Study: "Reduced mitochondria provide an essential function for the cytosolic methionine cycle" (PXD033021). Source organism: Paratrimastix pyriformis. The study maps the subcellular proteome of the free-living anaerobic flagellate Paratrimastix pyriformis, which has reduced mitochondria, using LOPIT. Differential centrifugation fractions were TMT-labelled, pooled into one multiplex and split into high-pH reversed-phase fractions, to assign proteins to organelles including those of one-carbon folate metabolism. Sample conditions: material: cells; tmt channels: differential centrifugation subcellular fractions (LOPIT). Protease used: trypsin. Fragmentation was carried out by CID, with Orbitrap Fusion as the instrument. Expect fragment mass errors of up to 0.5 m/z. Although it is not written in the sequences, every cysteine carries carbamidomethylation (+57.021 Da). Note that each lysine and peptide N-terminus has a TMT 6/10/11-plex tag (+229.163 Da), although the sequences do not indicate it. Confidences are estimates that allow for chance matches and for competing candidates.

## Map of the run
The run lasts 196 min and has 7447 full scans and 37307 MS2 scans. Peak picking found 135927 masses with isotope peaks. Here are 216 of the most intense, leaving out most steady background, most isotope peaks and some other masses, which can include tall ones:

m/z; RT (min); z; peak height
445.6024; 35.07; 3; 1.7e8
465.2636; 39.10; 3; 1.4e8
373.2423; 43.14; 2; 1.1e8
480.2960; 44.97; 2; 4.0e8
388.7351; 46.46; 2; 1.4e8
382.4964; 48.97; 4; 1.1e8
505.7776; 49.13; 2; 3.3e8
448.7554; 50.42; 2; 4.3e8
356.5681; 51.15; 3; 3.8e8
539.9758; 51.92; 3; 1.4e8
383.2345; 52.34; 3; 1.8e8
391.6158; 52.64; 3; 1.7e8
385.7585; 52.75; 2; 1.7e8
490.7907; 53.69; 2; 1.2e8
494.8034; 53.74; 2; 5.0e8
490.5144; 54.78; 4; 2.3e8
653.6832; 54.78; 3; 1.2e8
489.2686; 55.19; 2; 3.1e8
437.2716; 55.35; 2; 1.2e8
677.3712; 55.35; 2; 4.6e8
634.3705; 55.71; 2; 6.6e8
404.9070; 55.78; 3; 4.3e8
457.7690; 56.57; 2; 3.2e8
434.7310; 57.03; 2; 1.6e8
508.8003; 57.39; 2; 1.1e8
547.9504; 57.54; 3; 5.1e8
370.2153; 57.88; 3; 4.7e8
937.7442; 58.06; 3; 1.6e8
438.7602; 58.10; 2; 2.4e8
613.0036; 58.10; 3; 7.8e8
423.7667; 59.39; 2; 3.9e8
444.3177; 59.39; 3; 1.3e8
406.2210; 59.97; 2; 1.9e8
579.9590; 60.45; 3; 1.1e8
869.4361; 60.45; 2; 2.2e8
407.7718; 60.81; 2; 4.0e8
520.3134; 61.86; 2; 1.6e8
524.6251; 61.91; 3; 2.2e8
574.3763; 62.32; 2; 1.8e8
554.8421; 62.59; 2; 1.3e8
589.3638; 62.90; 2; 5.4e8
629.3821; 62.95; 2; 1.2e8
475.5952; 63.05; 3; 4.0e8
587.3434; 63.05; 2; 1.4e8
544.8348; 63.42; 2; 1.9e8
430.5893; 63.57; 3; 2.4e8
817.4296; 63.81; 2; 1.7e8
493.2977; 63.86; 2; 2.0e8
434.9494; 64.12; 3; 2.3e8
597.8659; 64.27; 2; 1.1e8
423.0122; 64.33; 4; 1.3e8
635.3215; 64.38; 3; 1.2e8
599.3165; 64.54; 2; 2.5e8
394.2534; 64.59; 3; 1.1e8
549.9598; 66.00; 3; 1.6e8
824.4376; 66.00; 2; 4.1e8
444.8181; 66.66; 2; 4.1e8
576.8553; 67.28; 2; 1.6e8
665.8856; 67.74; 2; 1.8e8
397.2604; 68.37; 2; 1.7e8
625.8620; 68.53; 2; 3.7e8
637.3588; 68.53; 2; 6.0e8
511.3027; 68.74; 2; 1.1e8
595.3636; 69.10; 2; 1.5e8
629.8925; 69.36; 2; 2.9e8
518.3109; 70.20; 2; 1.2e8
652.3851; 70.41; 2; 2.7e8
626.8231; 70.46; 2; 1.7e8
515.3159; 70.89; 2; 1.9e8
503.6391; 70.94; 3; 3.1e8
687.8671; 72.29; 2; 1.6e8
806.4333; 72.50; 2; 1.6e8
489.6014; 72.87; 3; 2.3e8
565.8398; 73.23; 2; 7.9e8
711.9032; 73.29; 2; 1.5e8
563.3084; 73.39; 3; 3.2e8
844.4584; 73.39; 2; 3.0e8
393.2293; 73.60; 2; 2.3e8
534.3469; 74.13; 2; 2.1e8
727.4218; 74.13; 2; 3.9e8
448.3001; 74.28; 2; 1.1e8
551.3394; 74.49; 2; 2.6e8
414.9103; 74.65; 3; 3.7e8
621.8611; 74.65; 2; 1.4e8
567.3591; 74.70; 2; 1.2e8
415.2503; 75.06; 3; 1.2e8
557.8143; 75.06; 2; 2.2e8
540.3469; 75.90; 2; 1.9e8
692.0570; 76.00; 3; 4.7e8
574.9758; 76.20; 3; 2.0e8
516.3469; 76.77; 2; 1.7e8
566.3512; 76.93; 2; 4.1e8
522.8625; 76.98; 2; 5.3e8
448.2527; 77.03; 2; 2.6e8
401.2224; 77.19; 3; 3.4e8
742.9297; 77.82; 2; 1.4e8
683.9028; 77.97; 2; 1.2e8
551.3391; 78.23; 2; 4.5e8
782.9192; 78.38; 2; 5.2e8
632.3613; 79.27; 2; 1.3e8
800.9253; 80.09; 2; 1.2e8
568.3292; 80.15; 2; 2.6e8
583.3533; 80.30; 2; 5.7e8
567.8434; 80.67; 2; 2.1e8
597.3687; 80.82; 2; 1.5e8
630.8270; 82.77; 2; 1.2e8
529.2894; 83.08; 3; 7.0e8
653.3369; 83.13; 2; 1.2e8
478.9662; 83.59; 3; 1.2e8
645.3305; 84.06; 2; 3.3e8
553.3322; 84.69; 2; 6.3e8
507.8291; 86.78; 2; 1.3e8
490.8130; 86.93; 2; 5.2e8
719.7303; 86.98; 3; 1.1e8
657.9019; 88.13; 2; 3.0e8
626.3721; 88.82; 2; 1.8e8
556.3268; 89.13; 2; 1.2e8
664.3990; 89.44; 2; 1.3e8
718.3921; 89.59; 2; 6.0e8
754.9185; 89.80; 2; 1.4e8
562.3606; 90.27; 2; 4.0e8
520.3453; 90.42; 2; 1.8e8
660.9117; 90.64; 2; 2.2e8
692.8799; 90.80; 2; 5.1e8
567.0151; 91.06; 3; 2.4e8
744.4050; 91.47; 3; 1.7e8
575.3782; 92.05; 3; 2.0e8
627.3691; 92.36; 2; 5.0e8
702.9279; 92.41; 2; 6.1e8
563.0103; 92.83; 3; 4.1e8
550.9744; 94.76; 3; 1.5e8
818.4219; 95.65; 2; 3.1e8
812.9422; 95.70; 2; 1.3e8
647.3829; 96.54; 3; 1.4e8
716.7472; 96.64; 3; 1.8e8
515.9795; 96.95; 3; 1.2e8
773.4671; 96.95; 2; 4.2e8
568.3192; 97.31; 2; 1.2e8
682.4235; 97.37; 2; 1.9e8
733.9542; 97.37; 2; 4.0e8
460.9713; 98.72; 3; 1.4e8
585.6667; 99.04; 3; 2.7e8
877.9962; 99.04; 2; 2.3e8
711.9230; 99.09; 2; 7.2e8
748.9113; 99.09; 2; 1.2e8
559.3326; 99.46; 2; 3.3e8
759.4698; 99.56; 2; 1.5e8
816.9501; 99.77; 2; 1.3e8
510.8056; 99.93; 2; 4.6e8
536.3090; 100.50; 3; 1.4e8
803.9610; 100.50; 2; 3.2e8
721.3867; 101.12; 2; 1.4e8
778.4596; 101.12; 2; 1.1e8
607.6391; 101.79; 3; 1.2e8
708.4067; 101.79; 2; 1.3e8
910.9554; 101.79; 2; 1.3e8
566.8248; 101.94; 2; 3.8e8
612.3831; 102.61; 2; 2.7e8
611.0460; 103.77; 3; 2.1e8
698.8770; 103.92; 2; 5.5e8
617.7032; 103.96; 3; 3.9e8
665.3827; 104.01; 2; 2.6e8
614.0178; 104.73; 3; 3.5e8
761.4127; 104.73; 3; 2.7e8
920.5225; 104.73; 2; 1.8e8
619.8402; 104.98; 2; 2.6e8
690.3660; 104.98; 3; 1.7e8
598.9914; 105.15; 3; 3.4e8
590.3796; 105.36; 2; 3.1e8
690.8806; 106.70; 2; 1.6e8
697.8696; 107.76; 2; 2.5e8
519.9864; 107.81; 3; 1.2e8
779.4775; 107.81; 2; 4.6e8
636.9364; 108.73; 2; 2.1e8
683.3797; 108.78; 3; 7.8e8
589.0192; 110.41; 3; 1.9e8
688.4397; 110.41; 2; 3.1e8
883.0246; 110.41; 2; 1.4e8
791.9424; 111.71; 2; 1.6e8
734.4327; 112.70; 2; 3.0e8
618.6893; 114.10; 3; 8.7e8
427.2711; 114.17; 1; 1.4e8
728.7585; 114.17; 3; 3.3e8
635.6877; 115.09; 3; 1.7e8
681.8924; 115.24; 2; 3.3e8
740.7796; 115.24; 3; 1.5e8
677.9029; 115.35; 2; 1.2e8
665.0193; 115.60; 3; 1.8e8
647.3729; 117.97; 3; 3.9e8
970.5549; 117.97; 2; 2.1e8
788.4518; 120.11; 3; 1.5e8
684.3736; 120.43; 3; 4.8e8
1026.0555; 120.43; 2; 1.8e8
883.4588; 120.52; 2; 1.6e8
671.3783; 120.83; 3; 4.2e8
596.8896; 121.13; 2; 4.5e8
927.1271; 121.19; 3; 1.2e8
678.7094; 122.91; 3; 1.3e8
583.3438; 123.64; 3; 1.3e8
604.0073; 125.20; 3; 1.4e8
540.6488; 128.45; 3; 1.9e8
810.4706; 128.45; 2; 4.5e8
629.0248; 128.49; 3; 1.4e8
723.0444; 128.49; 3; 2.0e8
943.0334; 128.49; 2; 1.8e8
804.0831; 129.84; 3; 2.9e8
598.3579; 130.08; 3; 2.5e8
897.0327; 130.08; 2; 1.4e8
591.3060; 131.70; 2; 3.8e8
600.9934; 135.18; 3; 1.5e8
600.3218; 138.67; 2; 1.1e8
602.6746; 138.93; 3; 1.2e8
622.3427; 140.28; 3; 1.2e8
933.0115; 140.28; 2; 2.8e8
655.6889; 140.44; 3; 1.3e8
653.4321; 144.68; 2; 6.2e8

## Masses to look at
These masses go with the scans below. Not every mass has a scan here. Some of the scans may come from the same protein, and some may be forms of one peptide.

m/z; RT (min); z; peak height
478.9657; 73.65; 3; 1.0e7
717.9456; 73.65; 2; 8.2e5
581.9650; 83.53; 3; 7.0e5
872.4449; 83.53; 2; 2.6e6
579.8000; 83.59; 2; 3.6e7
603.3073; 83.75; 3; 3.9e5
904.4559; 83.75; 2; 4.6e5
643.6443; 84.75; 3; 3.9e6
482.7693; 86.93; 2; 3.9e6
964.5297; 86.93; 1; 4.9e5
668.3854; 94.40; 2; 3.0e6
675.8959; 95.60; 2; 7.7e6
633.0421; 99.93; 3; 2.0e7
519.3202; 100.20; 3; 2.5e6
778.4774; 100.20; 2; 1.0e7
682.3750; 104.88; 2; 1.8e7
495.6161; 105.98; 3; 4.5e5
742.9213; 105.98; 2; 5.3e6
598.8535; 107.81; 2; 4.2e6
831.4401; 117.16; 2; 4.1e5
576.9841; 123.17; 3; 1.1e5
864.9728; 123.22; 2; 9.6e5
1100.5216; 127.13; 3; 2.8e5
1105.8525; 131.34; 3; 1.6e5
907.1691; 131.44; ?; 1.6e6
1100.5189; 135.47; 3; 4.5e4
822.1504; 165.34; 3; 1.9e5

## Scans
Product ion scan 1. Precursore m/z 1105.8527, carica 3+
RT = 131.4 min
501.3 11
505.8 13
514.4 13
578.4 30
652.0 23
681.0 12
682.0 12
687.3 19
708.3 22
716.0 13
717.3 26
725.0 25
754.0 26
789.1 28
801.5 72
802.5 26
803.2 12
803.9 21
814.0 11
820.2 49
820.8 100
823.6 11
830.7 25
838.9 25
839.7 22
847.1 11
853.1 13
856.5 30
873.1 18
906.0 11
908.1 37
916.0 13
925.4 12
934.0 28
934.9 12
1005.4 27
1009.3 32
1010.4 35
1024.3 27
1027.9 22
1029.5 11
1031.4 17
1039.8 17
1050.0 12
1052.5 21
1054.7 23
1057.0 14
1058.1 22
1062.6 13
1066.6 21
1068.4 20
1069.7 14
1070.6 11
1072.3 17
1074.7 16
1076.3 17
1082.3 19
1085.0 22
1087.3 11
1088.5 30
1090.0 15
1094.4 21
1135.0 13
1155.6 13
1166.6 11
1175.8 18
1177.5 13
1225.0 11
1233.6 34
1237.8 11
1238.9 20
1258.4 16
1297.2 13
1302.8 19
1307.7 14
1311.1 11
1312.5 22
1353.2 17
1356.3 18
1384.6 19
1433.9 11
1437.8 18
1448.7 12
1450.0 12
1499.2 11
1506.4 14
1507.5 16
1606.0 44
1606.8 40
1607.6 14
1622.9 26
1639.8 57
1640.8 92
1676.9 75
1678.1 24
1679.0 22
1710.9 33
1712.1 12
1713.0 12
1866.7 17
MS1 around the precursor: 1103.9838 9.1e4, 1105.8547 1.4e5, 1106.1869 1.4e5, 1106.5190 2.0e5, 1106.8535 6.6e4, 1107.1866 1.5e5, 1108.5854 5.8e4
What it could be:
1) LCALNPEAGFFGVAPGTSNESNGNAM(+15.99)AAM(+15.99)R (90%)
From: phosphoenolpyruvate carboxykinase (GTP) (PAPYR_1883, A0ABQ8UUK3)
Assigned peaks:
mz,ion
578.4,b9^2
801.5,b5
802.5,b5+i
820.8,y16^2
916.0,b16^2
934.0,y19^2
1010.4,b18^2
1058.1,b19-H2O^2
1155.6,b9
1258.4,y25^2
1302.8,b10
1353.2,b25^2
1384.6,y13
1450.0,b11
1606.0,b13
1639.8,y16
1676.9,b14
1678.1,b14+i
1710.9,y17

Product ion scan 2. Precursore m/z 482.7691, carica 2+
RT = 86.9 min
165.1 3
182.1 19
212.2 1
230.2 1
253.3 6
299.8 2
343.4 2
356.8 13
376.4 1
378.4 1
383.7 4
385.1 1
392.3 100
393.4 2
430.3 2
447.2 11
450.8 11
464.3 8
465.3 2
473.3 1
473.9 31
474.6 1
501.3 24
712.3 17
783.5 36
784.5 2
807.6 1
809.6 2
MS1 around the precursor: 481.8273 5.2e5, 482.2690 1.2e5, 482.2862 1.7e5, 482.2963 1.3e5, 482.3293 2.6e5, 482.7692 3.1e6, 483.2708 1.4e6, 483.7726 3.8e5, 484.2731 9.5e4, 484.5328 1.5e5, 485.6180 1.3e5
What it could be:
1) LSAPNAY (99%)
From: phosphoenolpyruvate carboxykinase (GTP) (PAPYR_1883, A0ABQ8UUK3)
Assigned peaks:
mz,ion
165.1,y1-NH3
182.1,y1
253.3,y2
343.4,b1
430.3,b2
447.2,y4-NH3
464.3,y4
465.3,y4+i
473.9,prec-H2O^2
501.3,b3
712.3,b5
783.5,b6
784.5,b6+i

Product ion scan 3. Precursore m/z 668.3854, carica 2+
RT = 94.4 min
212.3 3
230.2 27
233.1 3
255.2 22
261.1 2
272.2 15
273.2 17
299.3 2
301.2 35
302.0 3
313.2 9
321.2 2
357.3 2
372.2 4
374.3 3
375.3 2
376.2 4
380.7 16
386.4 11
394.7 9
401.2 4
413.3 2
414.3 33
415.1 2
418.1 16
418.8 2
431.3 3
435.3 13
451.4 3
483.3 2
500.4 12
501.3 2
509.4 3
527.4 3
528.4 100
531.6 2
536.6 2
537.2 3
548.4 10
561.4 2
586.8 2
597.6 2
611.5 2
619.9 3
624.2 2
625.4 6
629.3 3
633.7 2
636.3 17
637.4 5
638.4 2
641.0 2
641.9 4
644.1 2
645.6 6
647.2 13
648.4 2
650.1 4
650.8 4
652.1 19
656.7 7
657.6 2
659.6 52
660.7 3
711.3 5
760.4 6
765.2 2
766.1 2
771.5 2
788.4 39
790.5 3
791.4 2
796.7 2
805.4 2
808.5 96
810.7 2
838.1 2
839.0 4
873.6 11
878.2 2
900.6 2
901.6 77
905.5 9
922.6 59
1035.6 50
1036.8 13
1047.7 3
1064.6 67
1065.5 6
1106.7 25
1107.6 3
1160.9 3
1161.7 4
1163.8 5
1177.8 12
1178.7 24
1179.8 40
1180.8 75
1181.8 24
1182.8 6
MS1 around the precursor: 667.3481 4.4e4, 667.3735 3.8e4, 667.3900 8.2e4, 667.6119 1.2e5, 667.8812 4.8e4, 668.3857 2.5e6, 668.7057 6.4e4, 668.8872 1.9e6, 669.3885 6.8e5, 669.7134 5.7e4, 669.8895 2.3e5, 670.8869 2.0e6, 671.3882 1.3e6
What it could be:
1) ALNPYLYPR (99%)
From: phosphoenolpyruvate carboxykinase (GTP) (PAPYR_1883, A0ABQ8UUK3)
Assigned peaks:
mz,ion
255.2,y2-NH3
272.2,y2
273.2,a1
301.2,b1
386.4,a2
414.3,b2
435.3,y3
500.4,a3
528.4,b3
548.4,y4
625.4,b4
659.6,prec-H2O^2
711.3,y5
760.4,a5
771.5,b5-NH3
788.4,b5
790.5,y6-H2O
808.5,y6
901.6,b6
905.5,y7-NH3
922.6,y7
1035.6,y8
1036.8,y8+i
1047.7,b7-NH3
1064.6,b7
1065.5,b7+i
1161.7,b8

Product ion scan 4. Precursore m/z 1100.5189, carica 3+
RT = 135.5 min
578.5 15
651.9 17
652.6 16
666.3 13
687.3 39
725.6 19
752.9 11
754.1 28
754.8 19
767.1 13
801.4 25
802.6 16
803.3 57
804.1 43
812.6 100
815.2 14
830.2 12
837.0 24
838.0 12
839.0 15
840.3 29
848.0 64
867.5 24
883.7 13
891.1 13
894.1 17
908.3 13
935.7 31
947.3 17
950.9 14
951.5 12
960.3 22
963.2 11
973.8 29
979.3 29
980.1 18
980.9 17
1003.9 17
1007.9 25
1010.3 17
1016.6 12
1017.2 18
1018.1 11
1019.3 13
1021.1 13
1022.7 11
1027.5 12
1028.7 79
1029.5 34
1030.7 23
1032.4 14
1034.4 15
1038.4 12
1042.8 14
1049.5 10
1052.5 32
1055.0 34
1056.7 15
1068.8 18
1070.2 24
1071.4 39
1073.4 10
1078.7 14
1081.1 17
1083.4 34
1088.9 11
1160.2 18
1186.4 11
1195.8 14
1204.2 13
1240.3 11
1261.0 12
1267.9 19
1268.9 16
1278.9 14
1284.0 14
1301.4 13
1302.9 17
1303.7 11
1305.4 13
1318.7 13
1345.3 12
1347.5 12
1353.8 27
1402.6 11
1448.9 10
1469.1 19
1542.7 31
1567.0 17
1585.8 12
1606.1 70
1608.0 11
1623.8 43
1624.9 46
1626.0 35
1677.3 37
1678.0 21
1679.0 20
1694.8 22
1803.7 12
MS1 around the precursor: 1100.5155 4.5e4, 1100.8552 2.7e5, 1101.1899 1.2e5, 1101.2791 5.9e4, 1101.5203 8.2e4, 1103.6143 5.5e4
What it could be:
1) LCALNPEAGFFGVAPGTSNESNGNAM(+15.99)AAMR (50%)
2) LCALNPEAGFFGVAPGTSNESNGNAMAAM(+15.99)R (40%)
The site of the modification is ambiguous.
From: phosphoenolpyruvate carboxykinase (GTP) (PAPYR_1883, A0ABQ8UUK3)
Assigned peaks for the leading candidate:
mz,ion
666.3,y6
687.3,b4
812.6,y16^2
848.0,y17^2
951.5,y9
1010.3,b18^2
1027.5,b7
1073.4,y21^2
1261.0,b23^2
1302.9,b10
1303.7,b10+i
1606.1,b13
1623.8,y16
1624.9,y16+i
1694.8,y17

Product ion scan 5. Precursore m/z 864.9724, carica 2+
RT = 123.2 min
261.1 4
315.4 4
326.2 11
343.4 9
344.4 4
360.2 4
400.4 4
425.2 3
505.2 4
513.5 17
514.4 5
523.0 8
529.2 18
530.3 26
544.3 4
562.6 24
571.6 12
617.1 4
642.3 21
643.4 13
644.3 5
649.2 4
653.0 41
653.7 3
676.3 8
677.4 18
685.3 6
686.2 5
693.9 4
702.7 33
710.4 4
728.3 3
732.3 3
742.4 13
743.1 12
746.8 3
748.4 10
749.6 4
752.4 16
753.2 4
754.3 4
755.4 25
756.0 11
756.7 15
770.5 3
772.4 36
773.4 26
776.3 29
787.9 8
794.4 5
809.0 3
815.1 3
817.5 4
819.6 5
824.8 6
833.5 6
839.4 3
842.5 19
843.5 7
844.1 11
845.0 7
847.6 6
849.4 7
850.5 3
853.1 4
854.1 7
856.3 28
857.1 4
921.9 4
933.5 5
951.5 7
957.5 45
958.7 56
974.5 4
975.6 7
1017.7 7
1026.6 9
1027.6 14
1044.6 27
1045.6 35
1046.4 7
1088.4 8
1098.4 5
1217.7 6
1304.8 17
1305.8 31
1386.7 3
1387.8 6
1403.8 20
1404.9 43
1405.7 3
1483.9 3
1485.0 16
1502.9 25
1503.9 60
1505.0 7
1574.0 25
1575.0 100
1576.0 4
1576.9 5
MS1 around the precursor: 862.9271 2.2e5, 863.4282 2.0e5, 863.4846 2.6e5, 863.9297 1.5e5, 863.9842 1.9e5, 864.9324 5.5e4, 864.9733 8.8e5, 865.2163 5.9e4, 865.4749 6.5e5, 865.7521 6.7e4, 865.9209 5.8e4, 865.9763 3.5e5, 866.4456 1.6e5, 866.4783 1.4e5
What it could be:
1) LGIEISDSPYVVAH (99%)
From: phosphoenolpyruvate carboxykinase (GTP) (PAPYR_1883, A0ABQ8UUK3)
Assigned peaks:
mz,ion
326.2,y3
343.4,b1
400.4,b2
425.2,y4
513.5,b3
514.4,b3+i
544.3,y10^2
642.3,b4
685.3,y6
693.9,y13^2
755.4,b5
772.4,y7
842.5,b6
843.5,b6+i
856.3,prec-H2O^2
957.5,b7
974.5,y9
1026.6,b8-H2O
1044.6,b8
1304.8,b10
1386.7,y13
1403.8,b11
1502.9,b12
1574.0,b13

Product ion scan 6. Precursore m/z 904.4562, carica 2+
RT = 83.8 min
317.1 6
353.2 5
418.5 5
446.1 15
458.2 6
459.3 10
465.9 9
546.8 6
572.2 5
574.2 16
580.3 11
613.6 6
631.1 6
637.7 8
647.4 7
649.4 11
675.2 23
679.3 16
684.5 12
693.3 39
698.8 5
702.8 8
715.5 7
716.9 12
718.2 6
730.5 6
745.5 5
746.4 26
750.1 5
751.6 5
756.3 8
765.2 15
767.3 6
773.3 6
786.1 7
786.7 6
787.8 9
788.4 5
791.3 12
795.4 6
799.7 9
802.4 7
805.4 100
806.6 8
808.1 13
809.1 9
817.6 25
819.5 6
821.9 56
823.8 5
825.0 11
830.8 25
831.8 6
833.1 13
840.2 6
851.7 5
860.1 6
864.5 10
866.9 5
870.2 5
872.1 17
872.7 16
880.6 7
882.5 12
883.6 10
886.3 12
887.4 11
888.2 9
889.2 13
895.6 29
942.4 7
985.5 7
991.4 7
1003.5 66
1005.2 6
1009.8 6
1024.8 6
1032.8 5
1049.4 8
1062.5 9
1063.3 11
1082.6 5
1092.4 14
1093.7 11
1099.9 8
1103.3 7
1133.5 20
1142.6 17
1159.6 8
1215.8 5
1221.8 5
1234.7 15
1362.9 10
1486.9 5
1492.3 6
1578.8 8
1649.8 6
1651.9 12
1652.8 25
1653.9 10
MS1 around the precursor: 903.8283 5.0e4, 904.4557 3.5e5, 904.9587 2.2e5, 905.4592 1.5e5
What it could be:
1) SEQTAAADRPEGSLF (99%)
From: phosphoenolpyruvate carboxykinase (GTP) (PAPYR_1883, A0ABQ8UUK3)
Assigned peaks:
mz,ion
317.1,b1
446.1,b2
574.2,b3
580.3,b9^2
647.4,a4
649.4,y6
675.2,b4
693.3,b11^2
746.4,b5
788.4,y7-NH3
805.4,y7
817.6,b6
821.9,b14^2
895.6,prec-H2O^2
985.5,b8-H2O
991.4,y9
1003.5,b8
1062.5,y10
1133.5,y11
1142.6,b9-NH3
1159.6,b9
1234.7,y12

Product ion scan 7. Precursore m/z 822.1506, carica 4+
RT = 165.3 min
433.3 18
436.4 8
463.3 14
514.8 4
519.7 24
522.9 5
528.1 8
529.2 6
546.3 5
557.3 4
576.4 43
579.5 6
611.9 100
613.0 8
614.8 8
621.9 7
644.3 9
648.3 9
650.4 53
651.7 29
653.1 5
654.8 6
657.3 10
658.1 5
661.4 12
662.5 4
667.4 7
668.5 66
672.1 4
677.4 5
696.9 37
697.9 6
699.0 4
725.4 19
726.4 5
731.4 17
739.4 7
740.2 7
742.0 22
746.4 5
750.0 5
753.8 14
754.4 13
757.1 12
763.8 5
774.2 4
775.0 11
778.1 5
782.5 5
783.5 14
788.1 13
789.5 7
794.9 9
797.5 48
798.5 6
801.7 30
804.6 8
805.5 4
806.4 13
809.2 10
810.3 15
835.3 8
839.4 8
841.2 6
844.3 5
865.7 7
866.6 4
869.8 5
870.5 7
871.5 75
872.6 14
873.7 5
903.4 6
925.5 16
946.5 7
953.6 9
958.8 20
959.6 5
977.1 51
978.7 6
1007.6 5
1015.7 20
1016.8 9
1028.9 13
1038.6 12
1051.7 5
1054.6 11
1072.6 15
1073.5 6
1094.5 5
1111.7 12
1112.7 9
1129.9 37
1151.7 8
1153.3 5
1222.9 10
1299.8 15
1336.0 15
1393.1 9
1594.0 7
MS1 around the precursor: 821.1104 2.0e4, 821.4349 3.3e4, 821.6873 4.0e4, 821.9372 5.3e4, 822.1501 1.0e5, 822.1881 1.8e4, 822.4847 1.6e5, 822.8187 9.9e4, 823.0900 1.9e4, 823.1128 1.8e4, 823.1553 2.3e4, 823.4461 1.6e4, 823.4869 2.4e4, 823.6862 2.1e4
What it could be: unidentified

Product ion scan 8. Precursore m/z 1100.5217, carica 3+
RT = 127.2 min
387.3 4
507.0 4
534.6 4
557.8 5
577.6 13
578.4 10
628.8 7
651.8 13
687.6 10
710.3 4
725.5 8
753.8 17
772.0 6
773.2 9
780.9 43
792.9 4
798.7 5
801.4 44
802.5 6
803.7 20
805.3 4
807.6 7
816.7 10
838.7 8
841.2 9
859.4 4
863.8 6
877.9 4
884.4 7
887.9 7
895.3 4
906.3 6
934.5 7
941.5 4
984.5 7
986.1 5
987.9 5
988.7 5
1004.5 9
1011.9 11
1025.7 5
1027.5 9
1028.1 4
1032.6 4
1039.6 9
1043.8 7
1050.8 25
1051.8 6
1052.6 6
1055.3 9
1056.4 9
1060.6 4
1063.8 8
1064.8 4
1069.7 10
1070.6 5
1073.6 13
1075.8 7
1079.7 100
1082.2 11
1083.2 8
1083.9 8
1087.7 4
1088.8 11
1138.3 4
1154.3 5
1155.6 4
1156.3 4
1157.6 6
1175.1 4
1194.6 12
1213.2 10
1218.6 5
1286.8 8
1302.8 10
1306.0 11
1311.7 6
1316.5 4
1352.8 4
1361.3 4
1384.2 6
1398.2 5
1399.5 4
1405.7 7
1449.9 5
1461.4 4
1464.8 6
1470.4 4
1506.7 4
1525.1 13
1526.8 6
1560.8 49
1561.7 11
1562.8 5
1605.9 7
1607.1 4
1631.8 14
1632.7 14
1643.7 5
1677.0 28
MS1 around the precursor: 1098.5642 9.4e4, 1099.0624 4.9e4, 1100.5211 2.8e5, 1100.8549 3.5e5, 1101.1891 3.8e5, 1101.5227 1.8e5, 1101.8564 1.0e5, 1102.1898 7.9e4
Compared with scan 1, this peptide measures about 15.99 Da lighter. The peaks in common include scan 1's b5, b9, b10, b11, b13 and b14.
What it could be:
1) LCALNPEAGFFGVAPGTSNESNGNAM(+15.99)AAMR (50%)
2) LCALNPEAGFFGVAPGTSNESNGNAMAAM(+15.99)R (35%)
The site of the modification is ambiguous.
From: phosphoenolpyruvate carboxykinase (GTP) (PAPYR_1883, A0ABQ8UUK3)
Assigned peaks for the leading candidate:
mz,ion
578.4,y5-NH3 or b9^2
687.6,b4
801.4,b5
802.5,b5+i
803.7,y16-H2O^2 or b13^2
1027.5,b7
1155.6,b9
1302.8,b10
1449.9,b11
1526.8,y15
1605.9,b13
1677.0,b14

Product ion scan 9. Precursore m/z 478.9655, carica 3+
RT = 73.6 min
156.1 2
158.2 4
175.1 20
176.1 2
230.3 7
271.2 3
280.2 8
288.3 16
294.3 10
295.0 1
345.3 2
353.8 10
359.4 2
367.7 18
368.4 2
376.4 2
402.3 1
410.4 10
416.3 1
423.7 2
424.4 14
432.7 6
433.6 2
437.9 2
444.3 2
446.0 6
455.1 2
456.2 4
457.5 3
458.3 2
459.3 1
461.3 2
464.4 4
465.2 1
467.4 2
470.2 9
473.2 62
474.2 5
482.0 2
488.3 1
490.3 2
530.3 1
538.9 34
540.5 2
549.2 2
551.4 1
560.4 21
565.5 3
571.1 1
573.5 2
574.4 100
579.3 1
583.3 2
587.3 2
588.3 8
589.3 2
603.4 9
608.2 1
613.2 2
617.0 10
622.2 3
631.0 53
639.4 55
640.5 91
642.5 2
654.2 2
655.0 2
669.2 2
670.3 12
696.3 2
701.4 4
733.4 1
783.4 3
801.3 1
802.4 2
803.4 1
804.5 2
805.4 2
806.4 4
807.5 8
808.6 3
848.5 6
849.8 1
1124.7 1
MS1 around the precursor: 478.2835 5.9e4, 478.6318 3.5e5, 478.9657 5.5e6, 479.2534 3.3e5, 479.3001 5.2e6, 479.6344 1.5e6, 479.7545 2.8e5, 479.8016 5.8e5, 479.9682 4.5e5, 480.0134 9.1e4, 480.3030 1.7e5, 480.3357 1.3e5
What it could be:
1) KFIDNAIR (99%)
From: phosphoenolpyruvate carboxykinase (GTP) (PAPYR_1883, A0ABQ8UUK3)
Assigned peaks:
mz,ion
158.2,y1-NH3
175.1,y1
271.2,y2-NH3
288.3,y2
294.3,b1^2
367.7,b2^2
424.4,b3^2
456.2,y4-NH3
538.9,b5^2
565.5,b6-H2O^2
574.4,b6^2
588.3,y5
589.3,y5+i
631.0,b7^2
701.4,y6
848.5,y7

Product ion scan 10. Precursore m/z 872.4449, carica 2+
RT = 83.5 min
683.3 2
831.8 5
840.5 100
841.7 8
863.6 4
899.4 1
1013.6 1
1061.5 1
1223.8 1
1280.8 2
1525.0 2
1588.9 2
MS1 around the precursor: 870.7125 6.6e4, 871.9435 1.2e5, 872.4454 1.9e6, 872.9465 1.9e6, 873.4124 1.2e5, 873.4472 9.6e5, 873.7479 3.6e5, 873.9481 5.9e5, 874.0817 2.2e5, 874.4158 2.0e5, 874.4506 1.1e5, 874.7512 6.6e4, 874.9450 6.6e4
What it could be:
1) SM(+15.99)GPLNSEFCK (90%)
From: phosphoenolpyruvate carboxykinase (GTP) (PAPYR_1883, A0ABQ8UUK3)
Assigned peaks:
mz,ion
683.3,y3
863.6,prec-H2O^2
1061.5,b8

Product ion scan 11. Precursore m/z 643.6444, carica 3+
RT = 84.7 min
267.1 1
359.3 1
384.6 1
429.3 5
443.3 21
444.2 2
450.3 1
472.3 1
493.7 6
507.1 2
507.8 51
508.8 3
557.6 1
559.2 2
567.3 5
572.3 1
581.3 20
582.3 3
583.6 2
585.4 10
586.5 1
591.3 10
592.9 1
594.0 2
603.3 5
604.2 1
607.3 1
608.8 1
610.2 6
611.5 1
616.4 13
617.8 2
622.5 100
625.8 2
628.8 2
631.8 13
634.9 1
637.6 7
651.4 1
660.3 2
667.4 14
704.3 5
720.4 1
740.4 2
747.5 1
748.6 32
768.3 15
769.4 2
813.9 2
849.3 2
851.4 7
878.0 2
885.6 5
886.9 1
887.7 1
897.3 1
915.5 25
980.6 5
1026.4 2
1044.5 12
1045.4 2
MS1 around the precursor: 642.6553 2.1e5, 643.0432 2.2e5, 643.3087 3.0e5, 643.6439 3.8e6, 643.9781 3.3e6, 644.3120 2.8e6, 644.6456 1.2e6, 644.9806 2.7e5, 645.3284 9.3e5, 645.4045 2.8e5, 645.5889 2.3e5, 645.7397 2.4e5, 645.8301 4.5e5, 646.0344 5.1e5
What it could be:
1) ELLYHEFTGCM(+15.99)AGR (99%)
From: phosphoenolpyruvate carboxykinase (GTP) (PAPYR_1883, A0ABQ8UUK3)
Assigned peaks:
mz,ion
443.3,b5^2 or y11-H2O^3
507.8,b6^2
581.3,b7^2
585.4,b3
586.5,b3+i
591.3,y10^2
610.2,y5
631.8,b8^2
667.4,y6
740.4,b10^2
748.6,b4
768.3,y7
769.4,y7+i
878.0,b13^2
885.6,b5
915.5,y8
1044.5,y9
1045.4,y9+i

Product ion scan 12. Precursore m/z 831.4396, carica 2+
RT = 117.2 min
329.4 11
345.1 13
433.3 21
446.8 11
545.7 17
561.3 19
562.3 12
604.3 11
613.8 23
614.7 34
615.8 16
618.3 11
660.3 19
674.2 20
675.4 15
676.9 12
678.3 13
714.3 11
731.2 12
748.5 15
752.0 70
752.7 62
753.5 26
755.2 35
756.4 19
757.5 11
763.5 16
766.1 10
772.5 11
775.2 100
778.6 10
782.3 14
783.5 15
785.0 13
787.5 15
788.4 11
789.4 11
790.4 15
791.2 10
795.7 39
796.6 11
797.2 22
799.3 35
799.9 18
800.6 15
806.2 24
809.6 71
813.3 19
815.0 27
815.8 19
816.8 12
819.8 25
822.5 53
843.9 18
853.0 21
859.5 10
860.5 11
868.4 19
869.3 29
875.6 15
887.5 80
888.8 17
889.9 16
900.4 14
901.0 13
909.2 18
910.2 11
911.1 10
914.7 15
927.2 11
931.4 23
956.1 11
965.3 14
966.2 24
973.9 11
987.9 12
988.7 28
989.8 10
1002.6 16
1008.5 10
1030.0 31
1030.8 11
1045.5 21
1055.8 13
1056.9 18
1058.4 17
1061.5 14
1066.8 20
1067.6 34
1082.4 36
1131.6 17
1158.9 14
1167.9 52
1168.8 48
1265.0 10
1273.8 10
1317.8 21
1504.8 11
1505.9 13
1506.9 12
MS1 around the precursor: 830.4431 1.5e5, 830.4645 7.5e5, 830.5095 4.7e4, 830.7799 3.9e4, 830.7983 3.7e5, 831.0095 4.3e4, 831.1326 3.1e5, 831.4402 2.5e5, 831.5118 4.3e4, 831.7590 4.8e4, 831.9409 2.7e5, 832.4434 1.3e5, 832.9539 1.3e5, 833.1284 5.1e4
What it could be:
1) DWEDGVLTGATLR (99%)
From: phosphoenolpyruvate carboxykinase (GTP) (PAPYR_1883, A0ABQ8UUK3)
Assigned peaks:
mz,ion
345.1,b1
618.3,y6
660.3,b3
731.2,y7
775.2,b4
822.5,prec-H2O^2
887.5,y9
931.4,b6
1002.6,y10
1131.6,y11
1273.8,b10
1317.8,y12

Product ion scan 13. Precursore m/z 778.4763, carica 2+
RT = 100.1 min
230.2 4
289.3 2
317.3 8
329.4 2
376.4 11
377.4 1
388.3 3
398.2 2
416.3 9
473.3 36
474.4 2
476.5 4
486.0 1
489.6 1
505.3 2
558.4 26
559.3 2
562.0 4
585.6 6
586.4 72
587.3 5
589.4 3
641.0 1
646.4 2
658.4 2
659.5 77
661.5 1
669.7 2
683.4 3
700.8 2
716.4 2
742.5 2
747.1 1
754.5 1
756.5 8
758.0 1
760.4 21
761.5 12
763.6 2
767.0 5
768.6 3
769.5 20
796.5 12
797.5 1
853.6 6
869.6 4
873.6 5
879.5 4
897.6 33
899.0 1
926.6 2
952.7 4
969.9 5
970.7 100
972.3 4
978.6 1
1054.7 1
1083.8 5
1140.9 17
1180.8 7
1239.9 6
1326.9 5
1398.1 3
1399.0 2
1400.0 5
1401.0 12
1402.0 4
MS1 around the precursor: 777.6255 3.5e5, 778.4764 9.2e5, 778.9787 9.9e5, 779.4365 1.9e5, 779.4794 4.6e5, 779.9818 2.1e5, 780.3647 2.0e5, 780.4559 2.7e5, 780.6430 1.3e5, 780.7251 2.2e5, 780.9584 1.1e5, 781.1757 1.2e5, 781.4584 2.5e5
What it could be:
1) SVGLPLTPGEK (99%)
From: phosphoenolpyruvate carboxykinase (GTP) (PAPYR_1883, A0ABQ8UUK3)
Assigned peaks:
mz,ion
289.3,a1
317.3,b1
376.4,y1
377.4,y1+i
388.3,a2
398.2,b2-H2O
416.3,b2
473.3,b3
474.4,b3+i
505.3,y2
558.4,a4
586.4,b4
587.3,b4+i
659.5,y4
683.4,b5
742.5,y5-H2O
760.4,y5
761.5,y5+i
768.6,a6
769.5,prec-H2O^2
796.5,b6
797.5,b6+i
869.6,a7
873.6,y6
879.5,b7-H2O
897.6,b7
952.7,y7-H2O
970.7,y7
1083.8,y8
1140.9,y9
1180.8,b10
1239.9,y10

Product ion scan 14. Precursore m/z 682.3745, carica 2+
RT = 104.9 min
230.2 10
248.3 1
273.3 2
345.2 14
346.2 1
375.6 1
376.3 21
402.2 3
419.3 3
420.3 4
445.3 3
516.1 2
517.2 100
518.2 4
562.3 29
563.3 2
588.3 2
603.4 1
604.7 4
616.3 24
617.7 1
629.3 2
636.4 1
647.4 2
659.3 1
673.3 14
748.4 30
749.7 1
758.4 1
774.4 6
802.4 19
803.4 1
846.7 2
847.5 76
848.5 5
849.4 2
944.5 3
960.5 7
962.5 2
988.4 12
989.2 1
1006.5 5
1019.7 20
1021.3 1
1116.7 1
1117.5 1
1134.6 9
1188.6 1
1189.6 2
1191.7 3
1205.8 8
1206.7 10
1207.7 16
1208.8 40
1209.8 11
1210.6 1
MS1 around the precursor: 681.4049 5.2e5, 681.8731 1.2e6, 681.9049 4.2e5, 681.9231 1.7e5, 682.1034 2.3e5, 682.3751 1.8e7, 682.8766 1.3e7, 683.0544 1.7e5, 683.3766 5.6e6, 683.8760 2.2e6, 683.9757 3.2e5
What it could be:
1) DGDVWWK (99%)
From: phosphoenolpyruvate carboxykinase (GTP) (PAPYR_1883, A0ABQ8UUK3)
Assigned peaks:
mz,ion
345.2,b1
376.3,y1
402.2,b2
517.2,b3
518.2,b3+i
562.3,y2
563.3,y2+i
588.3,a4
616.3,b4
673.3,prec-H2O^2
748.4,y3
774.4,a5
802.4,b5
803.4,b5+i
847.5,y4
848.5,y4+i
944.5,y5-H2O
960.5,a6
962.5,y5
988.4,b6
1019.7,y6

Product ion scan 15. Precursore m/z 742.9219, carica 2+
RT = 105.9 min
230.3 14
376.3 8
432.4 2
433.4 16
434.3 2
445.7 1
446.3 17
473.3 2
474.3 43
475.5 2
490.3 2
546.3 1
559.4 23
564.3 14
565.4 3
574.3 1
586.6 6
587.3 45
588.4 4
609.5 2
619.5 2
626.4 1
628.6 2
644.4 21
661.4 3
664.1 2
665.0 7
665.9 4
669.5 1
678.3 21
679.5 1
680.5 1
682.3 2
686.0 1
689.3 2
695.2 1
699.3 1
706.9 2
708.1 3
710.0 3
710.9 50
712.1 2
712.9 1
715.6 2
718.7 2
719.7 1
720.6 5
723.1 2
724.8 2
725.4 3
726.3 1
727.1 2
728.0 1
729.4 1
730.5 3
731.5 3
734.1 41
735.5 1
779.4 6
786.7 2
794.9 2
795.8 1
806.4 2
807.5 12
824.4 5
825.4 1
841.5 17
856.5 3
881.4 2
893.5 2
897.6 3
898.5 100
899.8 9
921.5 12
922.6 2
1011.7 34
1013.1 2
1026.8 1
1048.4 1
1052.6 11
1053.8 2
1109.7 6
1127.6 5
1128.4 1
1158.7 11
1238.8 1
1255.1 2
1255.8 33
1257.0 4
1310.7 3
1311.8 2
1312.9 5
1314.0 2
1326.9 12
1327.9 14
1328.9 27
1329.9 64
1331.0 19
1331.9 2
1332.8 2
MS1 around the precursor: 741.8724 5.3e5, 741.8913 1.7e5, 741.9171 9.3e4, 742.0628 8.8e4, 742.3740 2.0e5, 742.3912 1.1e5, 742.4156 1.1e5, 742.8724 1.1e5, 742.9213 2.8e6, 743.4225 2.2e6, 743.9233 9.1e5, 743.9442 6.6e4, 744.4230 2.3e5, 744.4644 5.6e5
What it could be:
1) PFIGYNMGK (99%)
From: phosphoenolpyruvate carboxykinase (GTP) (PAPYR_1883, A0ABQ8UUK3)
Assigned peaks:
mz,ion
376.3,y1
433.4,y2
434.3,y2+i
446.3,a2
474.3,b2
559.4,a3
564.3,y3
565.4,y3+i
587.3,b3
588.4,b3+i
644.4,b4
661.4,y4-NH3
678.3,y4
679.5,y4+i
734.1,prec-H2O^2
807.5,b5
824.4,y5-NH3
825.4,y5-NH3+i
841.5,y5
881.4,y6-NH3
898.5,y6
921.5,b6
922.6,b6+i
1011.7,y7
1052.6,b7
1053.8,b7+i
1158.7,y8

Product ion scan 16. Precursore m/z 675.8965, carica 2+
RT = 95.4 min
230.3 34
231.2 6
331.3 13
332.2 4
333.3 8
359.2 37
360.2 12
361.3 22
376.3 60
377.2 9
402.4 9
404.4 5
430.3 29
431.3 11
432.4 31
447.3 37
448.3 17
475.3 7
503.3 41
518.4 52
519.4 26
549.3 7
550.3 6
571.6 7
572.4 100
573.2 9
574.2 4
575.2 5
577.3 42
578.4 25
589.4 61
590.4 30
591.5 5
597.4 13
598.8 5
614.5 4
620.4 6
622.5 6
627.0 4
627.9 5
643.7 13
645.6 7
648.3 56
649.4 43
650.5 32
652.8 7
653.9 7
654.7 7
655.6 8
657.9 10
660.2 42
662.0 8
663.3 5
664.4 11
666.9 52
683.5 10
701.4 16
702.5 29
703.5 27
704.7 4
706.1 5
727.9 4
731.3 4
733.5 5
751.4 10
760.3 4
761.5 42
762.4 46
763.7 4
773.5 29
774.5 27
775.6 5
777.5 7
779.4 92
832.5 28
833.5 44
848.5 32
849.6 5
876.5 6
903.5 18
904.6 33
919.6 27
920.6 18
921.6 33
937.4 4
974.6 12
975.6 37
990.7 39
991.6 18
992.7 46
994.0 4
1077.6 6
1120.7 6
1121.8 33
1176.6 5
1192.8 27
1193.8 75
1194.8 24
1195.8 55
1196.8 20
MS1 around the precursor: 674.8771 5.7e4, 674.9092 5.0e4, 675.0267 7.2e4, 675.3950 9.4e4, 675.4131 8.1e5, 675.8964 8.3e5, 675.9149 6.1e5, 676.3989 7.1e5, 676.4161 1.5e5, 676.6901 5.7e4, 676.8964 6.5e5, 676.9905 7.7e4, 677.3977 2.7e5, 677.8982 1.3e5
What it could be:
1) MAAFEPVK (99%)
From: phosphoenolpyruvate carboxykinase (GTP) (PAPYR_1883, A0ABQ8UUK3)
Assigned peaks:
mz,ion
333.3,a1
361.3,b1
376.3,y1
377.2,y1+i
404.4,a2
432.4,b2
503.3,b3
572.4,y3
573.2,y3+i
666.9,prec-H2O^2
683.5,y4-H2O
701.4,y4
751.4,a5
761.5,b5-H2O
779.4,b5
848.5,y5
849.6,y5+i
876.5,b6
919.6,y6
920.6,y6+i
975.6,b7
990.7,y7
991.6,y7+i

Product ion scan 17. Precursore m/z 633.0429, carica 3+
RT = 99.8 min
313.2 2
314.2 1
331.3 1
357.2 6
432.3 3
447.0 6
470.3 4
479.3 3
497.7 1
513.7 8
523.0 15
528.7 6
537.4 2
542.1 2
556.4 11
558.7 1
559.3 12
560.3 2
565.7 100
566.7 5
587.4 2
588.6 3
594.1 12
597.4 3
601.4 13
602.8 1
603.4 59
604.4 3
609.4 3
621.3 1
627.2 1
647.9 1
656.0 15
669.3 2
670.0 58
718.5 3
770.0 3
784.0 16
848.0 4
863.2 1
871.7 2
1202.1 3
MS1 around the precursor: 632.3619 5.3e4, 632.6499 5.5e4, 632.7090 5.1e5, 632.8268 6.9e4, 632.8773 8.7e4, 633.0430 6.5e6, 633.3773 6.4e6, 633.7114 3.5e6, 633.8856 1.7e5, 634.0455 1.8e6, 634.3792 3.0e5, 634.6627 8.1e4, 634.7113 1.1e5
What it could be:
1) LKYPLGAHPMQLA (99%)
From: phosphoenolpyruvate carboxykinase (GTP) (PAPYR_1883, A0ABQ8UUK3)
Assigned peaks:
mz,ion
313.2,y3-H2O
432.3,b3^2
523.0,b10^3
559.3,y5
560.3,y5+i
565.7,b6^2 or b11^3
601.4,b7^2
603.4,b12^3
670.0,b8^2
718.5,b9^2
784.0,b10^2
848.0,b11^2

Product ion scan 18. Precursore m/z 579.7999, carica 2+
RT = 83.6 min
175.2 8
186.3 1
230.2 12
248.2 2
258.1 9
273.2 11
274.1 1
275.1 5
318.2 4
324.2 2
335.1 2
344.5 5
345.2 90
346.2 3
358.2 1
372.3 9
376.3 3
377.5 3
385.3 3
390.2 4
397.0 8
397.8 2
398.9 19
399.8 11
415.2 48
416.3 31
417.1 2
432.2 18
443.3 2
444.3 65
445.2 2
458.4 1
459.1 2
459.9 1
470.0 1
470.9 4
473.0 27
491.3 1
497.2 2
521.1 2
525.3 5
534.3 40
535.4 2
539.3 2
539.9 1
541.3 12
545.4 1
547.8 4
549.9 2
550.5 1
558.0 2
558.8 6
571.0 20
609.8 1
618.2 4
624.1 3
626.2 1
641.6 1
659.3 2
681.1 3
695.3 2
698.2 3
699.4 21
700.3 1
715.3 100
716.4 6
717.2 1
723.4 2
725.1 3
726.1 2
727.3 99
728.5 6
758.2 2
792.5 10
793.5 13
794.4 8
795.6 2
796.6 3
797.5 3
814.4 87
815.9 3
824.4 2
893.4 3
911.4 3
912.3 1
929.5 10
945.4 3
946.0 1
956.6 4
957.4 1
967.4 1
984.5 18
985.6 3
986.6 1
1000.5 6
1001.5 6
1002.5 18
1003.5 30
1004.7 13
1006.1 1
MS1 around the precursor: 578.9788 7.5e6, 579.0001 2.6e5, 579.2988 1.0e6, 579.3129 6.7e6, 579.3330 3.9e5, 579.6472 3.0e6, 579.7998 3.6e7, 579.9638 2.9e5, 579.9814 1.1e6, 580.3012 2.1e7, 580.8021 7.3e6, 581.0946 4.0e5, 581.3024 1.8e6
What it could be:
1) DVPWPCR (99%)
From: phosphoenolpyruvate carboxykinase (GTP) (PAPYR_1883, A0ABQ8UUK3)
Assigned peaks:
mz,ion
175.2,y1
318.2,y2-NH3
345.2,b1
432.2,y3
444.3,b2
445.2,b2+i
541.3,b3
571.0,prec-H2O^2
699.4,a4
715.3,y5
716.4,y5+i
727.3,b4
728.5,b4+i
814.4,y6
824.4,b5
984.5,b6
985.6,b6+i

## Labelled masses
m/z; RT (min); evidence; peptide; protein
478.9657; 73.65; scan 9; KFIDNAIR; phosphoenolpyruvate carboxykinase (GTP) (A0ABQ8UUK3)
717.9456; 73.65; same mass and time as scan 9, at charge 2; KFIDNAIR; phosphoenolpyruvate carboxykinase (GTP) (A0ABQ8UUK3)
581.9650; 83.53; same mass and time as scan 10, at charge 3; SM(+15.99)GPLNSEFCK; phosphoenolpyruvate carboxykinase (GTP) (A0ABQ8UUK3)
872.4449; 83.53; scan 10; SM(+15.99)GPLNSEFCK; phosphoenolpyruvate carboxykinase (GTP) (A0ABQ8UUK3)
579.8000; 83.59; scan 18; DVPWPCR; phosphoenolpyruvate carboxykinase (GTP) (A0ABQ8UUK3)
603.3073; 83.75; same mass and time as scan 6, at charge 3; SEQTAAADRPEGSLF; phosphoenolpyruvate carboxykinase (GTP) (A0ABQ8UUK3)
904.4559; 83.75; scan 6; SEQTAAADRPEGSLF; phosphoenolpyruvate carboxykinase (GTP) (A0ABQ8UUK3)
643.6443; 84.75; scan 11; ELLYHEFTGCM(+15.99)AGR; phosphoenolpyruvate carboxykinase (GTP) (A0ABQ8UUK3)
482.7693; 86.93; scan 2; LSAPNAY; phosphoenolpyruvate carboxykinase (GTP) (A0ABQ8UUK3)
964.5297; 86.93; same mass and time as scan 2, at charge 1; LSAPNAY; phosphoenolpyruvate carboxykinase (GTP) (A0ABQ8UUK3)
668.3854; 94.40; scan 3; ALNPYLYPR; phosphoenolpyruvate carboxykinase (GTP) (A0ABQ8UUK3)
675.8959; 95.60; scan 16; MAAFEPVK; phosphoenolpyruvate carboxykinase (GTP) (A0ABQ8UUK3)
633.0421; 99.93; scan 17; LKYPLGAHPMQLA; phosphoenolpyruvate carboxykinase (GTP) (A0ABQ8UUK3)
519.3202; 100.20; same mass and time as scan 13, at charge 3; SVGLPLTPGEK; phosphoenolpyruvate carboxykinase (GTP) (A0ABQ8UUK3)
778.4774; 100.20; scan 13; SVGLPLTPGEK; phosphoenolpyruvate carboxykinase (GTP) (A0ABQ8UUK3)
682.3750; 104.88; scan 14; DGDVWWK; phosphoenolpyruvate carboxykinase (GTP) (A0ABQ8UUK3)
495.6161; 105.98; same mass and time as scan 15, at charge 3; PFIGYNMGK; phosphoenolpyruvate carboxykinase (GTP) (A0ABQ8UUK3)
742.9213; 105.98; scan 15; PFIGYNMGK; phosphoenolpyruvate carboxykinase (GTP) (A0ABQ8UUK3)
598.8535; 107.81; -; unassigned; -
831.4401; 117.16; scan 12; DWEDGVLTGATLR; phosphoenolpyruvate carboxykinase (GTP) (A0ABQ8UUK3)
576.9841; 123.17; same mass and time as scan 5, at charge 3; LGIEISDSPYVVAH; phosphoenolpyruvate carboxykinase (GTP) (A0ABQ8UUK3)
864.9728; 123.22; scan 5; LGIEISDSPYVVAH; phosphoenolpyruvate carboxykinase (GTP) (A0ABQ8UUK3)
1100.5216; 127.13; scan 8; LCALNPEAGFFGVAPGTSNESNGNAM(+15.99)AAMR (site uncertain); phosphoenolpyruvate carboxykinase (GTP) (A0ABQ8UUK3)
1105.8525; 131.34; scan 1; LCALNPEAGFFGVAPGTSNESNGNAM(+15.99)AAM(+15.99)R; phosphoenolpyruvate carboxykinase (GTP) (A0ABQ8UUK3)
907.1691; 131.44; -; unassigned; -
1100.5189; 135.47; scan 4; LCALNPEAGFFGVAPGTSNESNGNAM(+15.99)AAMR (site uncertain); phosphoenolpyruvate carboxykinase (GTP) (A0ABQ8UUK3)
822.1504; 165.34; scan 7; unassigned; -

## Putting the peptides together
- Scans 1, 2, 3, 4, 5, 6, 8, 9, 10, 11, 12, 13, 14, 15, 16, 17 and 18: 15 peptides of phosphoenolpyruvate carboxykinase (GTP) (PAPYR_1883, A0ABQ8UUK3). These scans cover residues 50-57, 89-97, 164-177, 185-209, 224-230, 237-254, 306-313, 384-413, 427-433, 518-545, 553-561 and 720-732 of its 732 residues.